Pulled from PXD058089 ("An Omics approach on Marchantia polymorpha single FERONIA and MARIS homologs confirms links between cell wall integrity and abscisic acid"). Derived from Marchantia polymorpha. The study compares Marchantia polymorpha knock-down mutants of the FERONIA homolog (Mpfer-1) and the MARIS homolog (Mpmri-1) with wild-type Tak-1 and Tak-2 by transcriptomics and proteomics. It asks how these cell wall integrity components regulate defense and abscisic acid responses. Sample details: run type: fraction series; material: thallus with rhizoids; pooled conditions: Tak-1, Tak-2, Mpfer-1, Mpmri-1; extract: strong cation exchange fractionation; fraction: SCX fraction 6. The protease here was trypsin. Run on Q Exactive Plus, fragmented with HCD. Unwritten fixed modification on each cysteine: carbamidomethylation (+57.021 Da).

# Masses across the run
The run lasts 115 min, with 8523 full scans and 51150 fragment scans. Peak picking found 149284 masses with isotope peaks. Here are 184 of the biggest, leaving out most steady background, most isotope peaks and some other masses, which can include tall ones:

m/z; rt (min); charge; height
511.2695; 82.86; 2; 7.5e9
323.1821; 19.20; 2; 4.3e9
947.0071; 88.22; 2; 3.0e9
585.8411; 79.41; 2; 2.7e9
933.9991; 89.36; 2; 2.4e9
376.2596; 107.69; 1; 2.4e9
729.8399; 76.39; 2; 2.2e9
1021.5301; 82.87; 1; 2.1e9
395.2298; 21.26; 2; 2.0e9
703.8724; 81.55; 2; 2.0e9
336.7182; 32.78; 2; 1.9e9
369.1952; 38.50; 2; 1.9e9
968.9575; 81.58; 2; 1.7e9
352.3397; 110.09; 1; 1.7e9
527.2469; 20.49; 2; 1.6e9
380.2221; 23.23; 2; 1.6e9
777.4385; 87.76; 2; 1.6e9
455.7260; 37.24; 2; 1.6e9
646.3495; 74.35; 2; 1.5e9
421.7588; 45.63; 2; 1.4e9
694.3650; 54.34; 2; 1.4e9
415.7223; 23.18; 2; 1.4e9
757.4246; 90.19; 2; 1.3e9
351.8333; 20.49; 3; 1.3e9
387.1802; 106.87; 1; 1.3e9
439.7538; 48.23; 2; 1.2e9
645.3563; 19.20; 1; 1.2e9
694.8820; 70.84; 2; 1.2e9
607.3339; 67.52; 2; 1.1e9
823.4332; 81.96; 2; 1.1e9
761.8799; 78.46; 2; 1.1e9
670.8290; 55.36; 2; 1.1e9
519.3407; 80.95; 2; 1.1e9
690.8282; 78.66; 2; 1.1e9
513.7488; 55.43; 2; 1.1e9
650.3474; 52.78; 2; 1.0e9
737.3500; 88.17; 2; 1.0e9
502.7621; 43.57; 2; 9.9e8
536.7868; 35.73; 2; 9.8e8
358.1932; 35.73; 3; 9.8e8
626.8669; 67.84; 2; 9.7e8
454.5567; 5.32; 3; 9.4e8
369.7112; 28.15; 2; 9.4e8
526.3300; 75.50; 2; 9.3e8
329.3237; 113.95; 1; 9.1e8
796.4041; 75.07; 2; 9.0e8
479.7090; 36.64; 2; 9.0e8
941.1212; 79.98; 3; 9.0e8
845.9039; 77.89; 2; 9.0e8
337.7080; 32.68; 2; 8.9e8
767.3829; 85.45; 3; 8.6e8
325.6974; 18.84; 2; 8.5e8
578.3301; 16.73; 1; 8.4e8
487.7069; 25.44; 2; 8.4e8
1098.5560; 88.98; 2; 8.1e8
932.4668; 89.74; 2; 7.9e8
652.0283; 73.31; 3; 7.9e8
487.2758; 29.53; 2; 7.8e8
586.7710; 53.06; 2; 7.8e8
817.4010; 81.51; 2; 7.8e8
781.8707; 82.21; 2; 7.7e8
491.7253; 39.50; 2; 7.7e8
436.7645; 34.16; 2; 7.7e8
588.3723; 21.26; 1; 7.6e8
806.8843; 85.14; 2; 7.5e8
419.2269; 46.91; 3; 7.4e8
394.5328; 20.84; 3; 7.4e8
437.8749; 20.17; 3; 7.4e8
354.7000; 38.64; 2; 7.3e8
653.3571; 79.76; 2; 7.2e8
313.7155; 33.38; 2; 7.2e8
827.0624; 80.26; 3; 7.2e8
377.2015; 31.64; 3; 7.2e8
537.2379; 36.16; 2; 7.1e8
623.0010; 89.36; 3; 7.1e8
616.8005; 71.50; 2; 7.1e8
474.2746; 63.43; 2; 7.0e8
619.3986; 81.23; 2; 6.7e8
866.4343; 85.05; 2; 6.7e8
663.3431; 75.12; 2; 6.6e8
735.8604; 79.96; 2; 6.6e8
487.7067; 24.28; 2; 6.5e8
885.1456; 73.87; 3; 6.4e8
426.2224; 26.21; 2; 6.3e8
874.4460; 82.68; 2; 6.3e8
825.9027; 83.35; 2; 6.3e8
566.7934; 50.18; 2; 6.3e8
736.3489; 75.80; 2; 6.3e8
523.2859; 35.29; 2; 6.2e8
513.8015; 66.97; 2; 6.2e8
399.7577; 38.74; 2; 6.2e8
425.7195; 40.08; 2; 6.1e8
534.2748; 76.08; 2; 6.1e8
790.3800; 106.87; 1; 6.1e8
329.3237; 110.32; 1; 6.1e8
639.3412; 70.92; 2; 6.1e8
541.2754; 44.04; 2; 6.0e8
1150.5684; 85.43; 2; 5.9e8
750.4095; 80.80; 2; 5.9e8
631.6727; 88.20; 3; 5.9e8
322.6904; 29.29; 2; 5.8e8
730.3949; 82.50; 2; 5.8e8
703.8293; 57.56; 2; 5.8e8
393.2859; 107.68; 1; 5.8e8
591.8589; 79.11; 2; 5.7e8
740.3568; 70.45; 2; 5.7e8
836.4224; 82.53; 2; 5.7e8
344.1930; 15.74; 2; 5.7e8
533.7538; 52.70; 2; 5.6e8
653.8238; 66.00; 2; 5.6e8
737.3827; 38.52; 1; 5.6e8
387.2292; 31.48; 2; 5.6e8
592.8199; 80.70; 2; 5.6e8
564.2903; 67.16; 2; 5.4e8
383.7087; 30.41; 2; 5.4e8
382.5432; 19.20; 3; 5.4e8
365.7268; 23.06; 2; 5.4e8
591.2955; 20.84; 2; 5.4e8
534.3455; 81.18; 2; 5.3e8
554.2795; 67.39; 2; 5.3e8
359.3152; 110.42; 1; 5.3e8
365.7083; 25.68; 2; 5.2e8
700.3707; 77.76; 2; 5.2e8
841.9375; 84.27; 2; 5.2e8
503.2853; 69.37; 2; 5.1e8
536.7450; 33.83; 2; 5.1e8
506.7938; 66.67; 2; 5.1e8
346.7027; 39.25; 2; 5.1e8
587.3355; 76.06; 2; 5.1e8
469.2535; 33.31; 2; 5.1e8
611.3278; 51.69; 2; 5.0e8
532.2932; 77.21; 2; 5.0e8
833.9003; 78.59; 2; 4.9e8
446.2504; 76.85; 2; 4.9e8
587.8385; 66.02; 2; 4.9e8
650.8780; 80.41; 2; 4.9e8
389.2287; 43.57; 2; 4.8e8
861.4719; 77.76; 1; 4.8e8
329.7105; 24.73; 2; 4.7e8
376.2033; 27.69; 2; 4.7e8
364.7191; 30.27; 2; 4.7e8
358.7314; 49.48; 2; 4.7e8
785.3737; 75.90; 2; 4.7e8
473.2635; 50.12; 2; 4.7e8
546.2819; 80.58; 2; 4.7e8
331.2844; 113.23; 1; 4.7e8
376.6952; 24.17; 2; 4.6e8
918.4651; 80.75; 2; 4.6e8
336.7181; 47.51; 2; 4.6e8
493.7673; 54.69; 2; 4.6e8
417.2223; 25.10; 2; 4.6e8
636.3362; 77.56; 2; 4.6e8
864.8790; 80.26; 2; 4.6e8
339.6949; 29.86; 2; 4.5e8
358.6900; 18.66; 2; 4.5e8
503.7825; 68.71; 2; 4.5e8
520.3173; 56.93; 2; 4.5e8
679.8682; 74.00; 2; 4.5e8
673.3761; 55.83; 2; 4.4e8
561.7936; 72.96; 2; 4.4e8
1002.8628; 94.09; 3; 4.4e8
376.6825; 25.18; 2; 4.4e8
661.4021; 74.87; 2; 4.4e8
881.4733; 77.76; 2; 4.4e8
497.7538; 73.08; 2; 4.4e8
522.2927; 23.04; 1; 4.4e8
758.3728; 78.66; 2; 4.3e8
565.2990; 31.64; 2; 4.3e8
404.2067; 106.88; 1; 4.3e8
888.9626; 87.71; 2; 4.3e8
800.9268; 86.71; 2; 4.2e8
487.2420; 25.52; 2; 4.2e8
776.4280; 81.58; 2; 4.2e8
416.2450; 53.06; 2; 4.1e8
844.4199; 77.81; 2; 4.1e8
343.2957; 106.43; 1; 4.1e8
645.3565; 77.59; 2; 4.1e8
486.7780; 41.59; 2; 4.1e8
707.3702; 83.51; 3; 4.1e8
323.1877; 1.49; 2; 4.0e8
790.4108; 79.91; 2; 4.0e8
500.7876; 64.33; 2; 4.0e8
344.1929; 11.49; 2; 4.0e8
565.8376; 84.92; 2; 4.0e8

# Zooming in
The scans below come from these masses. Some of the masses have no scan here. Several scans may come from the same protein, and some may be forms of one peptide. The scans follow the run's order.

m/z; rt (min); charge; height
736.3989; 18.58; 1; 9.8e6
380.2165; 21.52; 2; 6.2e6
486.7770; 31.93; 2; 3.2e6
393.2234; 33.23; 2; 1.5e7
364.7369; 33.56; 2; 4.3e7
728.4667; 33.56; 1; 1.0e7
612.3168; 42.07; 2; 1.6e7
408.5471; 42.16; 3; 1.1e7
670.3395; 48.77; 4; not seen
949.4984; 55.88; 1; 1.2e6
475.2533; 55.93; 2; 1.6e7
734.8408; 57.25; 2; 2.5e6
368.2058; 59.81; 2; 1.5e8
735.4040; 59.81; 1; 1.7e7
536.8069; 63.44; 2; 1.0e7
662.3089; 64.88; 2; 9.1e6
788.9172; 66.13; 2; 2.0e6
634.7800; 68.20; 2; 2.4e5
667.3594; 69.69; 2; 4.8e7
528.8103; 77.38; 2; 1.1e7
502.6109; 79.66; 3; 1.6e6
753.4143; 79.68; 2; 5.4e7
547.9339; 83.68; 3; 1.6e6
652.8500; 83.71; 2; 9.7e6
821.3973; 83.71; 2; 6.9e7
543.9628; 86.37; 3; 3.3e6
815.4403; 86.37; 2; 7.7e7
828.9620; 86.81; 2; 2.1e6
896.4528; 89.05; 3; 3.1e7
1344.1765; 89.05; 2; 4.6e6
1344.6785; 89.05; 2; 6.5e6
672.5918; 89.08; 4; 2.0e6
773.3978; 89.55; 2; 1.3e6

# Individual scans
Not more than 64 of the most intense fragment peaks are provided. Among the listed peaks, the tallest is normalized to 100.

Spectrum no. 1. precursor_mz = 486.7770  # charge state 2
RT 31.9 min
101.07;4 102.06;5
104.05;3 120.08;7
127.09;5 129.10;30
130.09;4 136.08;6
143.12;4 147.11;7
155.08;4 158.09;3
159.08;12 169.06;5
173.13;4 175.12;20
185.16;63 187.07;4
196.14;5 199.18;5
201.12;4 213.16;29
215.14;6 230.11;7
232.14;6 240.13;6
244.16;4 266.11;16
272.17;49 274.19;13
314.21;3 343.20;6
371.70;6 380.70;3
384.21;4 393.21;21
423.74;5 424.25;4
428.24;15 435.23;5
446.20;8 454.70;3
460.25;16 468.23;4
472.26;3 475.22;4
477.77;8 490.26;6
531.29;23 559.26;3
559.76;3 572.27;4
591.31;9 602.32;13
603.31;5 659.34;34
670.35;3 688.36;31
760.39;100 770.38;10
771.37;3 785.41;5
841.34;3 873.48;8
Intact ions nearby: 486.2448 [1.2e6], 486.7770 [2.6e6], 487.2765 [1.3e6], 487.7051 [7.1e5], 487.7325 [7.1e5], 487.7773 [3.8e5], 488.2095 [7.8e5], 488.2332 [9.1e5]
Peaks accounted for: 760.39 y8; 185.16 a2; 659.34 y7; 213.16 b2; 531.29 y5; 175.12 y1; 460.25 y4; 428.24 y9-H2O++; 602.32 y6; 274.19 y2; 159.08 int. TG; 873.48 y9; 477.77 precursor-H2O++; 230.11 int. TGA; 215.14 int. LT; 371.70 y8-H2O++; 343.20 int. LTGA; 169.06 int. GE-H2O; 102.06 immonium E; 187.07 int. GE; 380.70 y8++; 314.21 b3; 158.09 y1-NH3
Interpretation: VLTGAAGEVR, probability 99%

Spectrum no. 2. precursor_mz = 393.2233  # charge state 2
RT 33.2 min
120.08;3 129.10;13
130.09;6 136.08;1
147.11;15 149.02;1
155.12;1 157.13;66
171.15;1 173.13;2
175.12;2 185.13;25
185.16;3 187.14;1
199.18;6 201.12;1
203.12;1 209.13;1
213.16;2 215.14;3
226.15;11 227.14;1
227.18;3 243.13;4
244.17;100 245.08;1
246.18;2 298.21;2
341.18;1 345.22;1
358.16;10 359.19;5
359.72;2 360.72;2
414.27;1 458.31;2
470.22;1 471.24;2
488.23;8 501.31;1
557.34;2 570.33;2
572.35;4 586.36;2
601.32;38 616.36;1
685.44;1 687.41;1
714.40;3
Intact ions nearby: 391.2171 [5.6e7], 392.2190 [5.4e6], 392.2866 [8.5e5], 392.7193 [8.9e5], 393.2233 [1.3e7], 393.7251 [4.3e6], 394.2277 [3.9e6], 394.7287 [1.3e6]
Peaks accounted for: 244.17 y2; 157.13 a2; 601.32 y5; 185.13 b2; 147.11 y1; 129.10 y1-H2O; 226.15 y2-H2O; 358.16 int. LED; 488.23 y4; 130.09 y1-NH3; 199.18 int. LL-CO; 359.19 y3; 243.13 int. LE; 714.40 y6; 227.18 int. LL; 215.14 int. LE-CO; 298.21 b3; 471.24 int. LLED; 470.22 y4-H2O; 245.08 int. ED; 341.18 y3-H2O; 227.14 y2-NH3
Interpretation: ALLEDPK, probability 50%; or AIIEDPK, probability 50%
These differ only by I and L, which have the same mass.

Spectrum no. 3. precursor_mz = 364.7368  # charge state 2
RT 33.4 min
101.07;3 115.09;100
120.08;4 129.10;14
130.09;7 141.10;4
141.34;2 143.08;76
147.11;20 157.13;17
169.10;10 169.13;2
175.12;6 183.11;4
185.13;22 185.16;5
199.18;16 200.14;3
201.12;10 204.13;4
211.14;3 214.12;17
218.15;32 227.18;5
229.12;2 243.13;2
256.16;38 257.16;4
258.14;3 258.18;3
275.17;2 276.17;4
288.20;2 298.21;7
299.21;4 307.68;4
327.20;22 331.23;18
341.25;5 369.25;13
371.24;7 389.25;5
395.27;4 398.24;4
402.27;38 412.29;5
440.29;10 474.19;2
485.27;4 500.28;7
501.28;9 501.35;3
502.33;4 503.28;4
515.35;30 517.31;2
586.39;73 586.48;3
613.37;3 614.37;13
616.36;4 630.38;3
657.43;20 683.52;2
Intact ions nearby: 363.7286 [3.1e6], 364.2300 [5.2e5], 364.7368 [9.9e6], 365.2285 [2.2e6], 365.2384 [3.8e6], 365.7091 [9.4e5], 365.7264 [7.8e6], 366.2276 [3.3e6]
Peaks accounted for: 115.09 a2; 143.08 b2; 586.39 y6; 402.27 y4; 256.16 int. AAL; 218.15 y2; 515.35 y5; 185.13 int. AL; 327.20 b4; 657.43 y7; 147.11 y1; 331.23 y3; 214.12 b3; 157.13 int. AL-CO; 129.10 y1-H2O; 369.25 int. ALAL; 201.12 y2-NH3; 130.09 y1-NH3; 298.21 int. LAL; 398.24 b5; 299.21 a4; 200.14 y2-H2O; 258.18 y5++
Interpretation: AAALALAK, probability 99%

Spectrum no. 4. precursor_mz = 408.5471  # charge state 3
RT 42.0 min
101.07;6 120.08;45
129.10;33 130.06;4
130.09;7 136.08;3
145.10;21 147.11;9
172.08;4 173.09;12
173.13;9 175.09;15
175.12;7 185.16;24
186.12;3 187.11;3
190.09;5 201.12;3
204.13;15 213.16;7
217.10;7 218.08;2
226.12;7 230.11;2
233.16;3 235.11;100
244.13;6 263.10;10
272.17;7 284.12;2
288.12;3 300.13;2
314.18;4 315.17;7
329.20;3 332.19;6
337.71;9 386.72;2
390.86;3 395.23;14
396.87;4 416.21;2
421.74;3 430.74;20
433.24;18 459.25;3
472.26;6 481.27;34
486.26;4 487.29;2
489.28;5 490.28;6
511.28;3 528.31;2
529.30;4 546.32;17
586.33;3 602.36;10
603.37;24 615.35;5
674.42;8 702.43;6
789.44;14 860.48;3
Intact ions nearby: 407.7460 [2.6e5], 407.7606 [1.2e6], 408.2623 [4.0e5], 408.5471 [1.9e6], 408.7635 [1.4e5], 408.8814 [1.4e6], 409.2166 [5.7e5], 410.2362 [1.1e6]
Peaks accounted for: 235.11 a2; 120.08 immonium F; 481.27 y9++; 129.10 y1-H2O; 145.10 int. TA-CO; 430.74 y8++; 433.24 y4; 546.32 y5; 204.13 y2; 789.44 y7; 395.23 y7++; 173.09 int. TA; 263.10 b2; 337.71 y6++; 147.11 y1; 674.42 y6; 315.17 y3-NH3; 130.09 y1-NH3; 244.13 int. DK; 472.26 y9-H2O++; 101.07 immonium Q; 332.19 y3; 529.30 y5-NH3; 314.18 y3-H2O; 186.12 y2-H2O; 329.20 y6-NH3++; 288.12 int. TAD; 187.11 y2-NH3; 860.48 y8; 421.74 y8-H2O++; 230.11 int. TQ; 386.72 y7-NH3++; 528.31 y5-H2O; 416.21 y4-NH3
Interpretation: DFTADKLTQGK, probability 99%

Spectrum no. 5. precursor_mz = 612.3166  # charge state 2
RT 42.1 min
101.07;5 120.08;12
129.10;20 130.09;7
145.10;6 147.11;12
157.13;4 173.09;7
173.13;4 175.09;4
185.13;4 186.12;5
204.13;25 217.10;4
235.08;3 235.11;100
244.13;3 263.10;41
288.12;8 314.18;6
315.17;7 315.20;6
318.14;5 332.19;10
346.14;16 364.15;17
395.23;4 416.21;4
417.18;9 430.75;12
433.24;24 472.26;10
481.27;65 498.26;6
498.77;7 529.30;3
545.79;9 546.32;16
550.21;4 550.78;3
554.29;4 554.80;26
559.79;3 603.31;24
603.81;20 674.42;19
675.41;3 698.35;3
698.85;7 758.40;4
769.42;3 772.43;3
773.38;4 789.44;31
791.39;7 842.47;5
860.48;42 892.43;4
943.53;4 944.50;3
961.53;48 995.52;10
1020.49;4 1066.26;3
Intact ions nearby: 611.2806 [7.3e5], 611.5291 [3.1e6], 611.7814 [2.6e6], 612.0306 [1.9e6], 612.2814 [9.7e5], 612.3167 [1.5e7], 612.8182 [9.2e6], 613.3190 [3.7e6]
The same neutral mass as scan 4, in a different charge state and at about the same time. Shared peaks include scan 4's y4, y5, y6, y7, y7++, y8, y8++ and y9++.
Peaks accounted for: 235.11 a2; 481.27 y9++; 961.53 y9; 860.48 y8; 263.10 b2; 789.44 y7; 554.80 y10++; 204.13 y2; 433.24 y4; 603.31 precursor-H2O++; 603.81 precursor-NH3++; 129.10 y1-H2O; 674.42 y6; 364.15 b3; 346.14 b3-H2O; 546.32 y5; 120.08 immonium F; 147.11 y1; 430.75 y8++; 472.26 y9-H2O++; 332.19 y3; 417.18 b4-H2O; 545.79 y10-H2O++; 288.12 int. TAD; 130.09 y1-NH3; 791.39 b7; 173.09 int. TA; 315.17 y3-NH3; 145.10 int. TA-CO; 314.18 y3-H2O; 101.07 immonium Q; 186.12 y2-H2O; 842.47 y8-H2O; 943.53 y9-H2O; 395.23 y7++; 892.43 b8; 773.38 b7-H2O; 550.21 b5; 416.21 y4-NH3; 529.30 y5-NH3; 244.13 int. DK; 944.50 y9-NH3
Interpretation: DFTADKLTQGK, probability 99%

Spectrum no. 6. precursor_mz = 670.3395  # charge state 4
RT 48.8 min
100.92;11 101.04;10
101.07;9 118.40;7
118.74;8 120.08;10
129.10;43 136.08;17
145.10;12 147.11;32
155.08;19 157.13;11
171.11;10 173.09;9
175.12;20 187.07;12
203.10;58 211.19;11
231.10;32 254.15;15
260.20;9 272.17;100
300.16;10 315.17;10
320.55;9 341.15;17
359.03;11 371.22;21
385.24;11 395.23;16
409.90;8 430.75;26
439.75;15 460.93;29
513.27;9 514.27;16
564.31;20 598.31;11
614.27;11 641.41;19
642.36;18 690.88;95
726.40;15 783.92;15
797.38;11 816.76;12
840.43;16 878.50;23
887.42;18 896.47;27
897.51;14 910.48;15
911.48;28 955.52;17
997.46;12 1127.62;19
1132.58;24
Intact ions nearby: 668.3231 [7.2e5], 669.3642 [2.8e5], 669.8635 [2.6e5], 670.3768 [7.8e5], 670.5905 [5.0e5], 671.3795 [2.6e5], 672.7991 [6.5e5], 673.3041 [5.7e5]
Peaks accounted for: 690.88 y14++; 203.10 a2; 231.10 b2; 460.93 y14+++; 896.47 y19++; 564.31 y11++; 175.12 y1; 641.41 y6; 1127.62 y11; 642.36 y13++; 341.15 int. PGAD; 254.15 int. PGV; 726.40 y15++; 783.92 y16++; 816.76 y25+++; 614.27 b12++; 385.24 y7++; 101.07 immonium Q
Interpretation: TEGDVKQEPGADAPGVTAADQGPALKR, probability 90%

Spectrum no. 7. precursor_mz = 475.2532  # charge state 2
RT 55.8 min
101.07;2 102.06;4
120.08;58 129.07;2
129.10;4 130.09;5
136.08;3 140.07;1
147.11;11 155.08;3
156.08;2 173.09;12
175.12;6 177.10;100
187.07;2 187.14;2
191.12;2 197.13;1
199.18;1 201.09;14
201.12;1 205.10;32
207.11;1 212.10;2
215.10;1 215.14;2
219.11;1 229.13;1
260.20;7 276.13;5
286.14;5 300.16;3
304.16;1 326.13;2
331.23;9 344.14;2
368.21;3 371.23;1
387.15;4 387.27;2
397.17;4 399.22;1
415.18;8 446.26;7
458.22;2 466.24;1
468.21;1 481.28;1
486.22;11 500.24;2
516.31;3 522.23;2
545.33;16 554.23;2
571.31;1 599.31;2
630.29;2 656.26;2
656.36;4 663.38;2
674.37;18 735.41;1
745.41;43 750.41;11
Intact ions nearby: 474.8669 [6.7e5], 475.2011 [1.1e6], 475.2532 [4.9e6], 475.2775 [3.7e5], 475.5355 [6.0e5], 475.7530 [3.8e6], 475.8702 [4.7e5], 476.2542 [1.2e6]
Peaks accounted for: 177.10 a2; 120.08 immonium F; 745.41 y7; 205.10 b2; 674.37 y6; 545.33 y5; 147.11 y1; 331.23 y3; 415.18 int. AEVD; 446.26 y4; 260.20 y2; 276.13 b3; 130.09 y1-NH3; 286.14 int. VDA; 129.10 y1-H2O; 656.36 y6-H2O; 102.06 immonium E; 300.16 int. AEV; 191.12 int. FA-CO; 344.14 int. EVD; 326.13 int. EVD-H2O; 187.07 int. DA; 466.24 precursor-H2O++; 219.11 int. FA; 399.22 int. VDAI; 215.10 int. VD
Interpretation: GFAEVDAIK, probability 99%
Probable second peptide in the scan: AESFEVLR (2+, m/z 475.75): 175.12 y1; 201.09 b2; 387.27 y3; 516.31 y4; 663.38 y5; 750.41 y6

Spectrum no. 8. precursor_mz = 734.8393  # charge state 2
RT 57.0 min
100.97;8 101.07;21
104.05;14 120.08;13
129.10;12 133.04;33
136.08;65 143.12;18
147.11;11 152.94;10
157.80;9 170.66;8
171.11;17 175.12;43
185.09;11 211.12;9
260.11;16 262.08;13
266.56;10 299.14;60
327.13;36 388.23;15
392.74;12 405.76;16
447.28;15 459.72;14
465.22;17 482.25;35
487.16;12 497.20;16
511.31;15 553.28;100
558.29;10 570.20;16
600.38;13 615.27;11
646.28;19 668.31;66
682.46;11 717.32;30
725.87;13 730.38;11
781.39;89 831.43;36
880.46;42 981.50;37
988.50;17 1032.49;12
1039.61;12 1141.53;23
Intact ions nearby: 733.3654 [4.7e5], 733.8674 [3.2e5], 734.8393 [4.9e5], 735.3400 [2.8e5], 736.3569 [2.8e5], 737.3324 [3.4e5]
Peaks accounted for: none
Interpretation: none found

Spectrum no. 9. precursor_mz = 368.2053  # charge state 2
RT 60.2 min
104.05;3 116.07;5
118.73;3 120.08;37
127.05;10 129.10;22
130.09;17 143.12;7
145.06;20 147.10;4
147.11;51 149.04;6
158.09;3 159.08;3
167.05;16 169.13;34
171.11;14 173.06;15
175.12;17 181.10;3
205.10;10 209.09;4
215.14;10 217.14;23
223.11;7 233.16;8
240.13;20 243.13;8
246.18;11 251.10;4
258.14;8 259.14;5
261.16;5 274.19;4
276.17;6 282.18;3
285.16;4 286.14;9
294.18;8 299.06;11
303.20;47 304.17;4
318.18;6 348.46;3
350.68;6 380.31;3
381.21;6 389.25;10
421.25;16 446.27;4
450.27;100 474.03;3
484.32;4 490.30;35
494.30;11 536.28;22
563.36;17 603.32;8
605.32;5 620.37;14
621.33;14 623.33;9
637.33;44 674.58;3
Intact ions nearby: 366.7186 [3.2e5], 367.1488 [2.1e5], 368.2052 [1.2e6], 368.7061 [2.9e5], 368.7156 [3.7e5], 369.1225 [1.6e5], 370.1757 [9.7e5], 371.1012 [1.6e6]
Peaks accounted for: 450.27 y4; 147.11 y1; 303.20 y3; 120.08 immonium F; 129.10 y1-H2O; 145.06 a2; 130.09 y1-NH3; 563.36 y5; 173.06 b2; 620.37 y6; 171.11 int. GL; 246.18 y2; 205.10 int. FG; 286.14 b3; 258.14 a3; 233.16 int. LF-CO; 143.12 int. GL-CO; 318.18 int. GLF; 261.16 int. LF; 304.17 int. FGV; 282.18 y5++
Interpretation: DGLFGVK, probability 99%

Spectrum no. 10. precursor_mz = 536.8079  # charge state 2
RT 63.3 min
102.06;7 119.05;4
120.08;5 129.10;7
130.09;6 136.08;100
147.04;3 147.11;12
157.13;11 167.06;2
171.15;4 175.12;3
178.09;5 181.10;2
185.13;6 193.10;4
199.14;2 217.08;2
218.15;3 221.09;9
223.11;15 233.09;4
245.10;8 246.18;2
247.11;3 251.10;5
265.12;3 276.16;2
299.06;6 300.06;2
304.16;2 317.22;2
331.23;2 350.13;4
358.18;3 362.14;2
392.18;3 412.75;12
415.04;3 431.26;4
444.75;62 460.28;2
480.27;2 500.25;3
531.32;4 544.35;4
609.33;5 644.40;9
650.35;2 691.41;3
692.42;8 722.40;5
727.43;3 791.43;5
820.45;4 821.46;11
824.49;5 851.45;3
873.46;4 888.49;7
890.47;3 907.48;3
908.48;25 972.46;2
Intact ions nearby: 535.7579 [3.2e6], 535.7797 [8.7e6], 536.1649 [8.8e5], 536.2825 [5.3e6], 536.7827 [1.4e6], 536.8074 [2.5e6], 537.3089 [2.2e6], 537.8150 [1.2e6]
Peaks accounted for: 444.75 y8++; 908.48 b9-H2O; 147.11 y1; 412.75 y8-CH4SO++; 157.13 a2; 644.40 y6; 129.10 y1-H2O; 888.49 y8; 102.06 immonium E; 130.09 y1-NH3; 185.13 b2; 824.49 y8-CH4SO; 791.43 y7; 531.32 y5; 358.18 int. PM[Oxidation]I; 500.25 int. PM[Oxidation]IAA; 727.43 y7-CH4SO; 276.16 y2; 460.28 y4; 480.27 y9++
Interpretation: LAPM[Oxidation]IAALEK, probability 99%
Probable second peptide in the scan: YSEFLNAVK (2+, m/z 535.78): 246.18 y2; 251.10 b2; 317.22 y3; 431.26 y4; 544.35 y5; 691.41 y6; 820.45 y7; 907.48 y8

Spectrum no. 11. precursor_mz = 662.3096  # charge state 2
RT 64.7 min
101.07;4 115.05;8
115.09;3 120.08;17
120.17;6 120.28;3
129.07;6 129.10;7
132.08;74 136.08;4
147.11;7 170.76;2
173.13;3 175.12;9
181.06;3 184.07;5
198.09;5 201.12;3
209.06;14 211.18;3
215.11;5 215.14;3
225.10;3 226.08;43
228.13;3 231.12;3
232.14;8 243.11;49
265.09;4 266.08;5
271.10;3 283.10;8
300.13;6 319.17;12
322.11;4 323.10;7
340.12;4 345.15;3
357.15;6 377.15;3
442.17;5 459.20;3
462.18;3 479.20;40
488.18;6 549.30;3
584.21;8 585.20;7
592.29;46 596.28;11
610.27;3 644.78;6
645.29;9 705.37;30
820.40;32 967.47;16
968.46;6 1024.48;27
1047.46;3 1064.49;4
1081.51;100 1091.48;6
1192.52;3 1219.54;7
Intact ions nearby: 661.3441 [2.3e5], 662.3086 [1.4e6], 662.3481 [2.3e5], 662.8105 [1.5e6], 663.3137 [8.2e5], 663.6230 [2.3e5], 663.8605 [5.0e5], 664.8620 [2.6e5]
Peaks accounted for: 1081.51 y10; 243.11 b2; 592.29 y5; 226.08 b2-NH3; 479.20 y4; 820.40 y7; 705.37 y6; 1024.48 y9; 120.08 immonium F; 967.47 y8; 319.17 y3; 596.28 y11-H2O++; 175.12 y1; 115.05 int. GG; 283.10 b3-NH3; 232.14 y2; 300.13 b3; 357.15 b4; 215.11 a2; 340.12 b4-NH3; 101.07 immonium Q; 225.10 b2-H2O; 462.18 y4-NH3
Interpretation: NQGGFDIICSGR, probability 99%

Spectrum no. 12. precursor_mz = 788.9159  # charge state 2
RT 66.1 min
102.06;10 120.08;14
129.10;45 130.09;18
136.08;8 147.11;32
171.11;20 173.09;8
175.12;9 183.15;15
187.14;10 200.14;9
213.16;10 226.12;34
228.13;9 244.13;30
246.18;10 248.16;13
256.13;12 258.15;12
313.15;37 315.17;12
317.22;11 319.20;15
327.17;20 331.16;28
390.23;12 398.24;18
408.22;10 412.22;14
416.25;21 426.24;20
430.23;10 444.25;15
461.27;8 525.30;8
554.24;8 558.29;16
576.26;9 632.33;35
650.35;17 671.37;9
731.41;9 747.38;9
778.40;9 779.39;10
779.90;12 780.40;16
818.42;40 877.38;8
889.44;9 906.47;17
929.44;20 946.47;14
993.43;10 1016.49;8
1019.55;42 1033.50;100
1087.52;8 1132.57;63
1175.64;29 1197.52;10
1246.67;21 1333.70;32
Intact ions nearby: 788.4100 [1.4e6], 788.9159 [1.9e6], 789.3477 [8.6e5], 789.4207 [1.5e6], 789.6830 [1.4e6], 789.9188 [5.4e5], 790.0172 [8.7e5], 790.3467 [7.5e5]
Peaks accounted for: 129.10 y1-H2O; 1019.55 y9; 313.15 b3-H2O; 632.33 y6-H2O; 226.12 b2-H2O; 1333.70 y13; 147.11 y1; 244.13 b2; 1175.64 y11; 331.16 b3; 1246.67 y12; 171.11 int. AV; 130.09 y1-NH3; 398.24 int. GVLQ; 650.35 y6; 906.47 y8; 558.29 b6; 780.40 precursor-NH3++; 120.08 immonium F; 315.17 int. SAGV; 317.22 y3; 246.18 y2; 213.16 int. VL; 102.06 immonium E; 778.40 y7; 889.44 y8-NH3; 228.13 int. AGV; 671.37 b7; 731.41 y14++
Interpretation: DKSAGVLQQGFEAVK, probability 90%

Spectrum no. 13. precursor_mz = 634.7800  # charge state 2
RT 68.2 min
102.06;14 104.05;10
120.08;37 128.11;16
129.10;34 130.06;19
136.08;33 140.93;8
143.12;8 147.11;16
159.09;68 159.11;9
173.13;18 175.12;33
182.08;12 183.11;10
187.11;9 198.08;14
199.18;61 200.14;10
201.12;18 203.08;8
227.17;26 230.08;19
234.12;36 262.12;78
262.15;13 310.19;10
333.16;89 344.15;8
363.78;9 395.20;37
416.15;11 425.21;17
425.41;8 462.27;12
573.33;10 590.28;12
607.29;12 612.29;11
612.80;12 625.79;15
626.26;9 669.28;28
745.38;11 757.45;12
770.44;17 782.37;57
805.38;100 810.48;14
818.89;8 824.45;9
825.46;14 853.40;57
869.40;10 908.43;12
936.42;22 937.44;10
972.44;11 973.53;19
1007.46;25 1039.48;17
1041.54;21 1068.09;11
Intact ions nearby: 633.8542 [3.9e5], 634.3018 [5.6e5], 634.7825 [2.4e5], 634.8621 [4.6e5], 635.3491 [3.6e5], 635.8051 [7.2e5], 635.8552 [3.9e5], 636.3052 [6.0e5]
Peaks accounted for: 159.09 immonium W; 853.40 y7; 782.37 y6; 175.12 y1; 136.08 immonium Y; 669.28 y5; 230.08 b2; 425.21 y3; 1039.48 y8; 102.06 immonium E; 416.15 b3; 626.26 precursor-NH3++
Interpretation: DNWALEDSYR, probability 99%

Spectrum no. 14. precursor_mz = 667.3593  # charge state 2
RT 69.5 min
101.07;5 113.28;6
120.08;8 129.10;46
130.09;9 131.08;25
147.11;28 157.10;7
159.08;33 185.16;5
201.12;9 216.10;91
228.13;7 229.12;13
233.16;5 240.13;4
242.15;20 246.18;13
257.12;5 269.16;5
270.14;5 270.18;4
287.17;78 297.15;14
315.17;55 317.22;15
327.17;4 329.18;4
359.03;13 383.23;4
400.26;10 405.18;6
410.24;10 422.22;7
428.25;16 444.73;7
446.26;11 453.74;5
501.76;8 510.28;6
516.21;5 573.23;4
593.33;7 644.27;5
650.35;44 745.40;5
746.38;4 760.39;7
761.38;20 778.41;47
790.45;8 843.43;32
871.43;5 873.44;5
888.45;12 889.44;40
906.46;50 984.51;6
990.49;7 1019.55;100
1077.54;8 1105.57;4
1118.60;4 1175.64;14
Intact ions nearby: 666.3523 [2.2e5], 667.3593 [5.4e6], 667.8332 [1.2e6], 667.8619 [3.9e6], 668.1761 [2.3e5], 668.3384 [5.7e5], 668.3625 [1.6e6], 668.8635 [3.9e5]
Compared with scan 12, the neutral mass is about 243.11 Da lighter. The peaks in common include that scan's y1, y2, y3, y6, y7, y8, y9 and y11. Moved by the same mass: scan 12's b7 to 428.25 (b5 here).
Peaks accounted for: 1019.55 y9; 216.10 b3; 287.17 a4; 315.17 b4; 906.46 y8; 778.41 y7; 129.10 y1-H2O; 650.35 y6; 889.44 y8-NH3; 159.08 b2; 147.11 y1; 131.08 a2; 761.38 y7-NH3; 242.15 int. LQ; 428.25 b5; 317.22 y3; 297.15 b4-H2O; 1175.64 y11; 246.18 y2; 888.45 b9; 446.26 y4; 400.26 a5; 410.24 b5-H2O; 130.09 y1-NH3; 120.08 immonium F; 501.76 y9-NH3++; 593.33 y5; 760.39 y7-H2O; 228.13 int. AGV; 444.73 y8-H2O++; 157.10 int. GV; 510.28 y9++; 405.18 int. GFEA; 453.74 y8++; 101.07 immonium Q; 257.12 int. QQ; 871.43 b9-NH3; 270.18 int. GVL
Interpretation: SAGVLQQGFEAVK, probability 99%

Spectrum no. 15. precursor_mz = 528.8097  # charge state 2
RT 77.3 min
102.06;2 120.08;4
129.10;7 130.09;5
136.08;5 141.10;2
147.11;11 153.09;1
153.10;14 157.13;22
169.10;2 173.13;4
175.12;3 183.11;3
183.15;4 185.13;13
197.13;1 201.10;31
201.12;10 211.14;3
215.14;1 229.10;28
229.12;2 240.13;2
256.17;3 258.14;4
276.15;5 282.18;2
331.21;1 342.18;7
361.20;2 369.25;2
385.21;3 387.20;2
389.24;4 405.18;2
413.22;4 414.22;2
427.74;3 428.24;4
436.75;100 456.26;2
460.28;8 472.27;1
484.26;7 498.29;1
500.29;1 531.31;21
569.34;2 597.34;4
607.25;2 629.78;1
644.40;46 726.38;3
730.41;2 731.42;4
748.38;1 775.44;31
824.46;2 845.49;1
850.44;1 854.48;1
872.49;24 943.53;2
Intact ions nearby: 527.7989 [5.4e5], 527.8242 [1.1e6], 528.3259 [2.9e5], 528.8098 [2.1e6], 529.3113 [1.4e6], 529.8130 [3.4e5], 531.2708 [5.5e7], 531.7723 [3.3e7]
Compared with scan 10, this peptide measures about 16.00 Da lighter. Shared peaks include scan 10's b2, y1, y2, y4, y5 and y6. Moved by the same mass, divided by the ion's charge: scan 10's y7 to 775.44, y8 to 872.49, y8++ to 436.75.
Peaks accounted for: 436.75 y8++; 644.40 y6; 201.10 int. PM-CO; 775.44 y7; 229.10 int. PM; 872.49 y8; 157.13 a2; 531.31 y5; 185.13 b2; 147.11 y1; 460.28 y4; 342.18 int. PMI; 129.10 y1-H2O; 484.26 int. PMIAA; 130.09 y1-NH3; 276.15 y2; 258.14 y2-H2O; 413.22 b4; 597.34 b6; 389.24 y3; 256.17 int. IAA; 427.74 y8-H2O++; 141.10 int. AP-CO; 169.10 int. AP; 387.20 int. MIAA; 943.53 y9; 102.06 immonium E; 569.34 a6; 369.25 int. IAAL; 282.18 b3; 854.48 y8-H2O
Interpretation: LAPMIAALEK, probability 99%

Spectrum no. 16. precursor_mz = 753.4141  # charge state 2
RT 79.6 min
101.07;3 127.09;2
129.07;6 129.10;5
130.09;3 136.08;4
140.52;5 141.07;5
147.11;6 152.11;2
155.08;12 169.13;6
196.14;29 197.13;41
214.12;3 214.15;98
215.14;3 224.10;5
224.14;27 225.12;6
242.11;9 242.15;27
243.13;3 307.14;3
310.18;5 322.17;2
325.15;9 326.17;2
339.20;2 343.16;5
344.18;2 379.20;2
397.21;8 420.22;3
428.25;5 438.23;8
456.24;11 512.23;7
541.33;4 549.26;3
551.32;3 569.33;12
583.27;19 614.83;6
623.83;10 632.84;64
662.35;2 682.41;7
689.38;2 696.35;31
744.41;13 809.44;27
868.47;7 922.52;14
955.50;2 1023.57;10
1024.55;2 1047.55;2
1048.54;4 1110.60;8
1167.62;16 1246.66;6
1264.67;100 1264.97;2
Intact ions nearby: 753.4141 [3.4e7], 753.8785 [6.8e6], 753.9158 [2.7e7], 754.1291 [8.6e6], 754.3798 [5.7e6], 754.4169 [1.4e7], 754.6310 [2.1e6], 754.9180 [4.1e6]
Peaks accounted for: 1264.67 y12; 214.15 a2; 632.84 y12++; 197.13 int. TL-H2O; 696.35 y6; 242.15 b2; 809.44 y7; 224.14 b2-H2O; 583.27 y5; 1167.62 y11; 922.52 y8; 744.41 precursor-H2O++; 569.33 int. PGSTLI; 155.08 int. PG; 456.24 int. PGSTL; 1023.57 y9; 623.83 y12-H2O++; 242.11 int. PGS; 397.21 y3; 1110.60 y10; 512.23 y4; 147.11 y1; 225.12 b2-NH3; 1246.66 y12-H2O; 343.16 int. PGST; 310.18 y2; 224.10 int. PGS-H2O; 129.10 y1-H2O; 136.08 immonium Y; 215.14 int. TL; 101.07 a1; 130.09 y1-NH3; 127.09 int. PG-CO; 339.20 b3; 379.20 b4-NH3; 322.17 b3-NH3; 689.38 y13++
Interpretation: QLPGSTLIIADSYK, probability 99%

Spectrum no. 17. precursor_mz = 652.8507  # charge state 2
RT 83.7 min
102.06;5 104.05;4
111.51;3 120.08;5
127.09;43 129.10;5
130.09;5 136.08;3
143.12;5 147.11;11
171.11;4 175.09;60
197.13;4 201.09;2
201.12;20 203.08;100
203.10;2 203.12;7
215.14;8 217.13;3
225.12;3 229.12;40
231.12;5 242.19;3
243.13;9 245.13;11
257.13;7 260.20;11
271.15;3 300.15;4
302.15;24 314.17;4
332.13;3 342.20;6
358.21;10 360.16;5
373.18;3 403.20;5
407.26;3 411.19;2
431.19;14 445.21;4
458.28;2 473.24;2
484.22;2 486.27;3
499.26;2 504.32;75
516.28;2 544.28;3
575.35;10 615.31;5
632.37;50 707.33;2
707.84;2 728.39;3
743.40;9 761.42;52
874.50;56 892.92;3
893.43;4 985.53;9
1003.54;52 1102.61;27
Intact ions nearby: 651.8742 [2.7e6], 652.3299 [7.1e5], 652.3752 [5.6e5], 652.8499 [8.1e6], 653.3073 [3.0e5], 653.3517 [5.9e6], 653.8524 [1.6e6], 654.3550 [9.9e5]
Peaks accounted for: 203.08 b2; 504.32 y4; 175.09 a2; 874.50 y8; 1003.54 y9; 761.42 y7; 632.37 y6; 229.12 int. VE; 1102.61 y10; 302.15 b3; 201.12 int. VE-CO; 431.19 b4; 245.13 int. PF; 260.20 y2; 147.11 y1; 575.35 y5; 358.21 int. PFL; 743.40 y7-H2O; 985.53 y9-H2O; 243.13 int. EL; 215.14 int. EL-CO; 203.12 int. MV-CO; 342.20 int. VEL; 360.16 int. MVE; 403.20 a4; 130.09 y1-NH3; 129.10 y1-H2O; 120.08 immonium F; 102.06 immonium E; 231.12 int. MV; 104.05 immonium M; 300.15 int. LEG; 373.18 int. GAPF; 225.12 int. EL-H2O; 407.26 y3; 217.13 int. PF-CO; 544.28 b5; 242.19 y2-H2O; 473.24 int. MVEL; 516.28 a5
Interpretation: AMVELEGAPFLK, probability 99%

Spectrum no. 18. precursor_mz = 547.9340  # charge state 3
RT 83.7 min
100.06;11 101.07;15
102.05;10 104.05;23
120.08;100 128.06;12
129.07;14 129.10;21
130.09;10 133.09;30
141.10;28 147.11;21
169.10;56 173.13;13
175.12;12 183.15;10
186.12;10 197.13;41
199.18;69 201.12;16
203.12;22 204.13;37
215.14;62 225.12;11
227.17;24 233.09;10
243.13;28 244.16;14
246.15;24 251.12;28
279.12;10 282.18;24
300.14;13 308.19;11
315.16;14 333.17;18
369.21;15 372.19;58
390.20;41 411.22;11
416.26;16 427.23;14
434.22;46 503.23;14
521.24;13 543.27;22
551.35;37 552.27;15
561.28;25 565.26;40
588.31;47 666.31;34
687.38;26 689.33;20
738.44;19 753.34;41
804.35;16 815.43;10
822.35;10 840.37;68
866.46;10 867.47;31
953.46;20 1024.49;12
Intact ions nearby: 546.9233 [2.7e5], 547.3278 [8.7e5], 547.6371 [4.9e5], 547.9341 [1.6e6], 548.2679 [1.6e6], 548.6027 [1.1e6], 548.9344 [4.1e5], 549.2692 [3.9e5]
Peaks accounted for: 120.08 immonium F; 840.37 y8; 215.14 a2; 372.19 b3-H2O; 169.10 int. PA; 434.22 y4; 390.20 b3; 753.34 y7; 565.26 y5; 204.13 y2; 666.31 y6; 141.10 int. PA-CO; 243.13 b2; 251.12 int. FM-CO; 561.28 y11++; 282.18 int. PAL; 104.05 immonium M; 147.11 y1; 129.10 y1-H2O; 953.46 y9; 689.33 b6; 333.17 y3; 201.12 int. LS; 552.27 y11-H2O++; 315.16 y3-H2O; 503.23 b4-H2O; 300.14 int. MPA; 521.24 b4; 173.13 int. LS-CO; 1024.49 y10; 225.12 b2-H2O; 233.09 int. TM; 822.35 y8-H2O; 130.09 y1-NH3; 102.05 a1; 186.12 y2-H2O; 279.12 int. FM
Interpretation: EIFMPALSSTMTEGK, probability 99%

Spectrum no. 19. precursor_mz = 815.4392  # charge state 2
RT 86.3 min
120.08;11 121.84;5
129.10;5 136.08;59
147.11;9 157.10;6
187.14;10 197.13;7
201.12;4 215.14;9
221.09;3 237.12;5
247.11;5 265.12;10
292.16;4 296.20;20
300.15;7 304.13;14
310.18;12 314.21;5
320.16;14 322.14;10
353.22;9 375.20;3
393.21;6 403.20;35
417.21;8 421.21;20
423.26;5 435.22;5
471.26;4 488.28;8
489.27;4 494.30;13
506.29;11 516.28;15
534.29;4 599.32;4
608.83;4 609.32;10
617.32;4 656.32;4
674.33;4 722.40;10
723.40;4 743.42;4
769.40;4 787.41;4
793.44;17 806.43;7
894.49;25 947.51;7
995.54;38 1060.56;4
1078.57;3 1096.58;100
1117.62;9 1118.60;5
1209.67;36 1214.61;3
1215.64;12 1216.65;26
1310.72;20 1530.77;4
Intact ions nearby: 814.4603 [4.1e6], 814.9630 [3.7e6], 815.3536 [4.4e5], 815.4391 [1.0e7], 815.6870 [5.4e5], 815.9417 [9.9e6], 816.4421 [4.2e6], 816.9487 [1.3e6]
Peaks accounted for: 1096.58 y10; 136.08 immonium Y; 995.54 y9; 1209.67 y11; 403.20 b4-H2O; 894.49 y8; 421.21 b4; 1310.72 y12; 793.44 y7; 516.28 b5-H2O; 304.13 int. GYT-H2O; 320.16 b3; 494.30 y4; 310.18 y2; 506.29 a5; 322.14 int. GYT; 722.40 y6; 609.32 y5; 187.14 int. TI-CO; 265.12 int. YT; 215.14 int. TI; 147.11 y1; 300.15 int. ALD; 197.13 int. TI-H2O; 806.43 precursor-H2O++; 393.21 a4; 157.10 b2; 237.12 int. YT-CO; 247.11 int. YT-H2O; 423.26 y3; 435.22 int. GYTI; 129.10 a2; 617.32 b6-H2O; 292.16 a3; 534.29 b5; 221.09 int. GY; 1078.57 y10-H2O
Interpretation: VGYTITTTALDALYK, probability 99%

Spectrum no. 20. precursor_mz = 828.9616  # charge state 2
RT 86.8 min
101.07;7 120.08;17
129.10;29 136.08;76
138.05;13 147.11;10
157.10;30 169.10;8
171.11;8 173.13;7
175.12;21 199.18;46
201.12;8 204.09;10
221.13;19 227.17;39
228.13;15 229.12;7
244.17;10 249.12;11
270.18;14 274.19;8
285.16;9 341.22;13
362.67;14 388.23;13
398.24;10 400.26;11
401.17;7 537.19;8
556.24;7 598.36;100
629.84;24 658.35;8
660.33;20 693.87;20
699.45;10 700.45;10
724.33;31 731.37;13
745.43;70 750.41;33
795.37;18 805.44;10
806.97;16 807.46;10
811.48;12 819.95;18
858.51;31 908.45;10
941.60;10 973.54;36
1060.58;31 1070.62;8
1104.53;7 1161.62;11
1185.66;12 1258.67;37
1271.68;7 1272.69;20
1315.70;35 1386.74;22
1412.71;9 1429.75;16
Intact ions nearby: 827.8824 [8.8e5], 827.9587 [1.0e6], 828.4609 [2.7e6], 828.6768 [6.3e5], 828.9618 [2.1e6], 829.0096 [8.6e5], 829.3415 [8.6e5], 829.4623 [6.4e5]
Peaks accounted for: 598.36 y5; 745.43 y6; 199.18 a2; 227.17 b2; 1258.67 y11; 973.54 y8; 1315.70 y12; 858.51 y7; 1060.58 y9; 629.84 y11++; 175.12 y1; 819.95 precursor-NH3++; 120.08 immonium F; 1429.75 y13; 228.13 int. LN; 341.22 b3; 388.23 y3; 1161.62 y10; 398.24 b4; 1412.71 y13-NH3; 285.16 int. LNG; 201.12 int. DI-CO; 658.35 y12++; 274.19 y2; 229.12 int. DI; 401.17 int. PTSD
Interpretation: LLNGPTSDIFPINVR isolated at M+1, probability 99%

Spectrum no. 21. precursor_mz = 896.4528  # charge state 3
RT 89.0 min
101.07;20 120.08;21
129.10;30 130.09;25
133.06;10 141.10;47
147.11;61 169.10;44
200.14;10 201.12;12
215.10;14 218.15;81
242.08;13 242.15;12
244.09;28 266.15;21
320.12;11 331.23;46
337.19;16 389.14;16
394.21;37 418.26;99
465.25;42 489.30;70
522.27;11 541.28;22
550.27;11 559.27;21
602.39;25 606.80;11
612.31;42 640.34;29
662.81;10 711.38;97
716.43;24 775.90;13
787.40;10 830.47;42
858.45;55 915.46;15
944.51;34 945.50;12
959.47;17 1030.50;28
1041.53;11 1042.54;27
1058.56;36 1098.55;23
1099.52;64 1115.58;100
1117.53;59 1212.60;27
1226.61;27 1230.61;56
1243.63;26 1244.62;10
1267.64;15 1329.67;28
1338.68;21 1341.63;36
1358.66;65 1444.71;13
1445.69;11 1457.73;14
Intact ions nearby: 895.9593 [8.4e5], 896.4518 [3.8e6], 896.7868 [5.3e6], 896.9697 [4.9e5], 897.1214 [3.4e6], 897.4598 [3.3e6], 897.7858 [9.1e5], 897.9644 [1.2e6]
Peaks accounted for: 1115.58 y11; 418.26 y4; 711.38 b7; 218.15 y2; 489.30 y5; 1358.66 y13; 1099.52 b11-H2O; 147.11 y1; 1117.53 b11; 1230.61 b12; 858.45 b8; 141.10 a2; 331.23 y3; 169.10 b2; 465.25 b5; 830.47 y8; 612.31 b6; 394.21 int. PPAQ; 1341.63 y13-NH3; 1058.56 y10; 944.51 y9; 129.10 y1-H2O; 640.34 int. PPAQFV; 1030.50 b10; 1329.67 b13; 244.09 int. DQ; 1212.60 b12-H2O; 1226.61 y12-NH3; 1243.63 y12; 130.09 y1-NH3; 602.39 y6; 716.43 y7; 1098.55 y11-NH3; 541.28 int. PPAQF; 266.15 b3; 120.08 immonium F; 101.07 immonium Q; 337.19 b4; 915.46 b9; 1457.73 y14; 215.10 int. VD; 1444.71 b14; 201.12 y2-NH3; 1041.53 y10-NH3; 522.27 int. QFVF; 320.12 int. FGD; 200.14 y2-H2O
Interpretation: APPAQFVFGDSLVDQGNNNNLASLAK, probability 90%; or PAPAQFVFGDSLVDQGNNNNLASLAK, probability 5%
Two adjacent residues could be the other way round.

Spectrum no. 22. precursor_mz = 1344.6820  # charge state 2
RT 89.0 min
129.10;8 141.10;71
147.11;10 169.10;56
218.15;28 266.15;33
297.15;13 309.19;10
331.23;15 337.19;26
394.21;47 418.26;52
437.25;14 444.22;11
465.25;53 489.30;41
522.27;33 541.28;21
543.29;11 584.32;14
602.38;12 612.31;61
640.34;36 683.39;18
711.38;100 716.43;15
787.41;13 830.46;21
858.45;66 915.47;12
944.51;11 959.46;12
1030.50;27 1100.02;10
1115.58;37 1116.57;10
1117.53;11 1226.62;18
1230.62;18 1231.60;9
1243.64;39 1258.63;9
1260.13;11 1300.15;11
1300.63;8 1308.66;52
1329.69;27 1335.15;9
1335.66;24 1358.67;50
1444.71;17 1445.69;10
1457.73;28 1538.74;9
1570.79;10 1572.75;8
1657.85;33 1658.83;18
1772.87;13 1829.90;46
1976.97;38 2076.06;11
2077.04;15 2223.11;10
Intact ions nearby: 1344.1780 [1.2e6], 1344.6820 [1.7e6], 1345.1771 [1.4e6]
Peaks accounted for: 711.38 b7; 141.10 a2; 858.45 b8; 612.31 b6; 169.10 b2; 465.25 b5; 1308.66 y25++; 418.26 y4; 1358.67 y13; 394.21 int. PPAQ; 1829.90 y18; 489.30 y5; 1243.64 y12; 1976.97 y19; 1115.58 y11; 640.34 int. PPAQFV; 1657.85 y16; 522.27 int. QFVF; 266.15 b3; 1457.73 y14; 218.15 y2; 1329.69 b13; 1030.50 b10; 337.19 b4; 1335.66 precursor-NH3++; 830.46 y8; 541.28 int. PPAQF; 1226.62 y12-NH3; 1230.62 b12; 683.39 a7; 1444.71 b14; 716.43 y7; 331.23 y3; 584.32 a6; 437.25 a5; 297.15 int. PAQ; 1772.87 y17; 602.38 y6; 915.47 b9; 1300.15 y25-NH3++; 944.51 y9; 1117.53 b11; 1260.13 y24++; 543.29 int. PAQFV; 444.22 int. PAQF; 147.11 y1; 2223.11 y21; 309.19 a4; 129.10 y1-H2O
Interpretation: APPAQFVFGDSLVDQGNNNNLASLAK isolated at M+1, probability 99%

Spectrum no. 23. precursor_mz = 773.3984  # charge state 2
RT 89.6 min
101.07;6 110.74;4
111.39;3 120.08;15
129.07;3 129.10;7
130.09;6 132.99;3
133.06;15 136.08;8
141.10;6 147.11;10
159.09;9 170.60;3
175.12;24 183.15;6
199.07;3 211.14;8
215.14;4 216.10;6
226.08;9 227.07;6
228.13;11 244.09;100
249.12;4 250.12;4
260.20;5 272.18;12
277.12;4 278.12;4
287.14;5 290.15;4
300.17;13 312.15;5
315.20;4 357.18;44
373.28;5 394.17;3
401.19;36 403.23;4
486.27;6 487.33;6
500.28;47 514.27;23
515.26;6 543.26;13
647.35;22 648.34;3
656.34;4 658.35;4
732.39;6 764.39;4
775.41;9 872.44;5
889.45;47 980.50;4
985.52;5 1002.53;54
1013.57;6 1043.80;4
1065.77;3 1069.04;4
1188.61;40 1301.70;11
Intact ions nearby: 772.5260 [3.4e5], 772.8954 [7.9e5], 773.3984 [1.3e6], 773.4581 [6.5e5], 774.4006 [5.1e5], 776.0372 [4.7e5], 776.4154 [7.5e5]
Peaks accounted for: 244.09 b2; 1002.53 y8; 889.45 y7; 500.28 y4; 357.18 b3; 1188.61 y9; 175.12 y1; 647.35 y5; 120.08 immonium F; 543.26 b4; 300.17 int. LW; 272.18 int. LW-CO; 228.13 int. LN; 1301.70 y10; 159.09 immonium W; 226.08 b2-H2O; 775.41 y6; 211.14 int. PL; 216.10 a2; 486.27 int. QFPL; 515.26 a4; 227.07 b2-NH3; 183.15 int. PL-CO; 101.07 immonium Q; 872.44 y7-NH3; 985.52 y8-NH3; 764.39 precursor-NH3++; 403.23 y3; 656.34 b5; 290.15 y2
Interpretation: DQLWLNQFPLDR isolated at M+1, probability 99%

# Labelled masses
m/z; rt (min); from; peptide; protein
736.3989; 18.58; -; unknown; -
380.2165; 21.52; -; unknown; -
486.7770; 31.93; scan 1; VLTGAAGEVR; Peroxidase (A0AAF6B184)
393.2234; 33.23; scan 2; ALLEDPK (I or L uncertain); Dihydrolipoamide acetyltransferase component of pyruvate dehydrogenase complex (A0A176WGC8)
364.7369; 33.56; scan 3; AAALALAK; Dihydrolipoamide acetyltransferase component of pyruvate dehydrogenase complex (A0A176WGC8)
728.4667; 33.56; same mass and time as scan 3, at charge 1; AAALALAK; Dihydrolipoamide acetyltransferase component of pyruvate dehydrogenase complex (A0A176WGC8)
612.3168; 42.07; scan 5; DFTADKLTQGK; Uncharacterized protein (A0A176VJF9)
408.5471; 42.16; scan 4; DFTADKLTQGK; Uncharacterized protein (A0A176VJF9)
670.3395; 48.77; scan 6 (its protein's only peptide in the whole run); TEGDVKQEPGADAPGVTAADQGPALKR; MED6 (rests on one peptide)
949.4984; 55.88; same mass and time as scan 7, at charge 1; GFAEVDAIK; Peroxidase (A0AAF6B184)
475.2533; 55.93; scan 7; GFAEVDAIK; Peroxidase (A0AAF6B184)
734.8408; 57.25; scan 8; unknown; -
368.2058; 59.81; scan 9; DGLFGVK; Dihydrolipoamide acetyltransferase component of pyruvate dehydrogenase complex (A0A176WGC8)
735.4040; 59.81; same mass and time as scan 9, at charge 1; DGLFGVK; Dihydrolipoamide acetyltransferase component of pyruvate dehydrogenase complex (A0A176WGC8)
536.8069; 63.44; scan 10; LAPM[Oxidation]IAALEK; Uncharacterized protein (A0A2R6WCU2)
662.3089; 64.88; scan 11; NQGGFDIICSGR; PFP-BETA
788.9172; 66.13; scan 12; DKSAGVLQQGFEAVK; Uncharacterized protein (A0A176VJF9)
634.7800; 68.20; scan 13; DNWALEDSYR; PFP-BETA
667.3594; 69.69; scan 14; SAGVLQQGFEAVK; Uncharacterized protein (A0A176VJF9)
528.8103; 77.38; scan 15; LAPMIAALEK; Uncharacterized protein (A0A2R6WCU2)
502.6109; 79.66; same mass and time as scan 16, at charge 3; QLPGSTLIIADSYK; Uncharacterized protein (A0A2R6WCU2)
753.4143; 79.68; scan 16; QLPGSTLIIADSYK; Uncharacterized protein (A0A2R6WCU2)
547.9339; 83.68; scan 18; EIFMPALSSTMTEGK; Dihydrolipoamide acetyltransferase component of pyruvate dehydrogenase complex (A0A176WGC8)
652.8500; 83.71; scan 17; AMVELEGAPFLK; PFP-BETA
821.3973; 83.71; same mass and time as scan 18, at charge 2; EIFMPALSSTMTEGK; Dihydrolipoamide acetyltransferase component of pyruvate dehydrogenase complex (A0A176WGC8)
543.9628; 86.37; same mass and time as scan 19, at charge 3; VGYTITTTALDALYK; Dihydrolipoamide acetyltransferase component of pyruvate dehydrogenase complex (A0A176WGC8)
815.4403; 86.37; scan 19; VGYTITTTALDALYK; Dihydrolipoamide acetyltransferase component of pyruvate dehydrogenase complex (A0A176WGC8)
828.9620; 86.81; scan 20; LLNGPTSDIFPINVR isolated at M+1; Uncharacterized protein (A0A2R6WCU2)
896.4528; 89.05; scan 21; APPAQFVFGDSLVDQGNNNNLASLAK; Uncharacterized protein (A0A2R6WCU2)
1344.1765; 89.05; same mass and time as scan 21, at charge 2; APPAQFVFGDSLVDQGNNNNLASLAK; Uncharacterized protein (A0A2R6WCU2)
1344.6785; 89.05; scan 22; APPAQFVFGDSLVDQGNNNNLASLAK isolated at M+1; Uncharacterized protein (A0A2R6WCU2)
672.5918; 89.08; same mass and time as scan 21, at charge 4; APPAQFVFGDSLVDQGNNNNLASLAK; Uncharacterized protein (A0A2R6WCU2)
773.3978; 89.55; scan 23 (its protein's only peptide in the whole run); DQLWLNQFPLDR isolated at M+1; MED6 (rests on one peptide)

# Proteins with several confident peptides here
- Scans 1 and 7: 2 peptides of Peroxidase (Mp_3g15800, A0AAF6B184). These scans cover residues 100-108 and 309-318 of its 330 residues.
- Scans 2, 3, 9, 18 and 19: 5 peptides of Dihydrolipoamide acetyltransferase component of pyruvate dehydrogenase complex (AXG93_2190s1000, A0A176WGC8). These scans cover residues 69-83, 320-334, 350-357, 470-476 and 504-510 of its 514 residues.
- Scans 4, 5, 12 and 14: 3 peptides of Uncharacterized protein (AXG93_4698s1110, A0A176VJF9). These scans cover residues 162-172 and 195-209 of its 227 residues.
- Scans 6 and 23: 2 peptides of Mediator of RNA polymerase II transcription subunit 6 (MED6, A0A176WU55). These scans cover residues 27-38 and 224-250 of its 254 residues.
- Scans 10, 15, 16, 20, 21 and 22: 4 peptides of Uncharacterized protein (MARPO_0108s0018, A0A2R6WCU2). These scans cover residues 50-75, 279-302 and 368-382 of its 387 residues.
- Scans 11, 13 and 17: 3 peptides of Pyrophosphate--fructose 6-phosphate 1-phosphotransferase subunit beta (PFP-BETA, A0A176W3Q8). These scans cover residues 155-166, 511-522 and 528-537 of its 565 residues.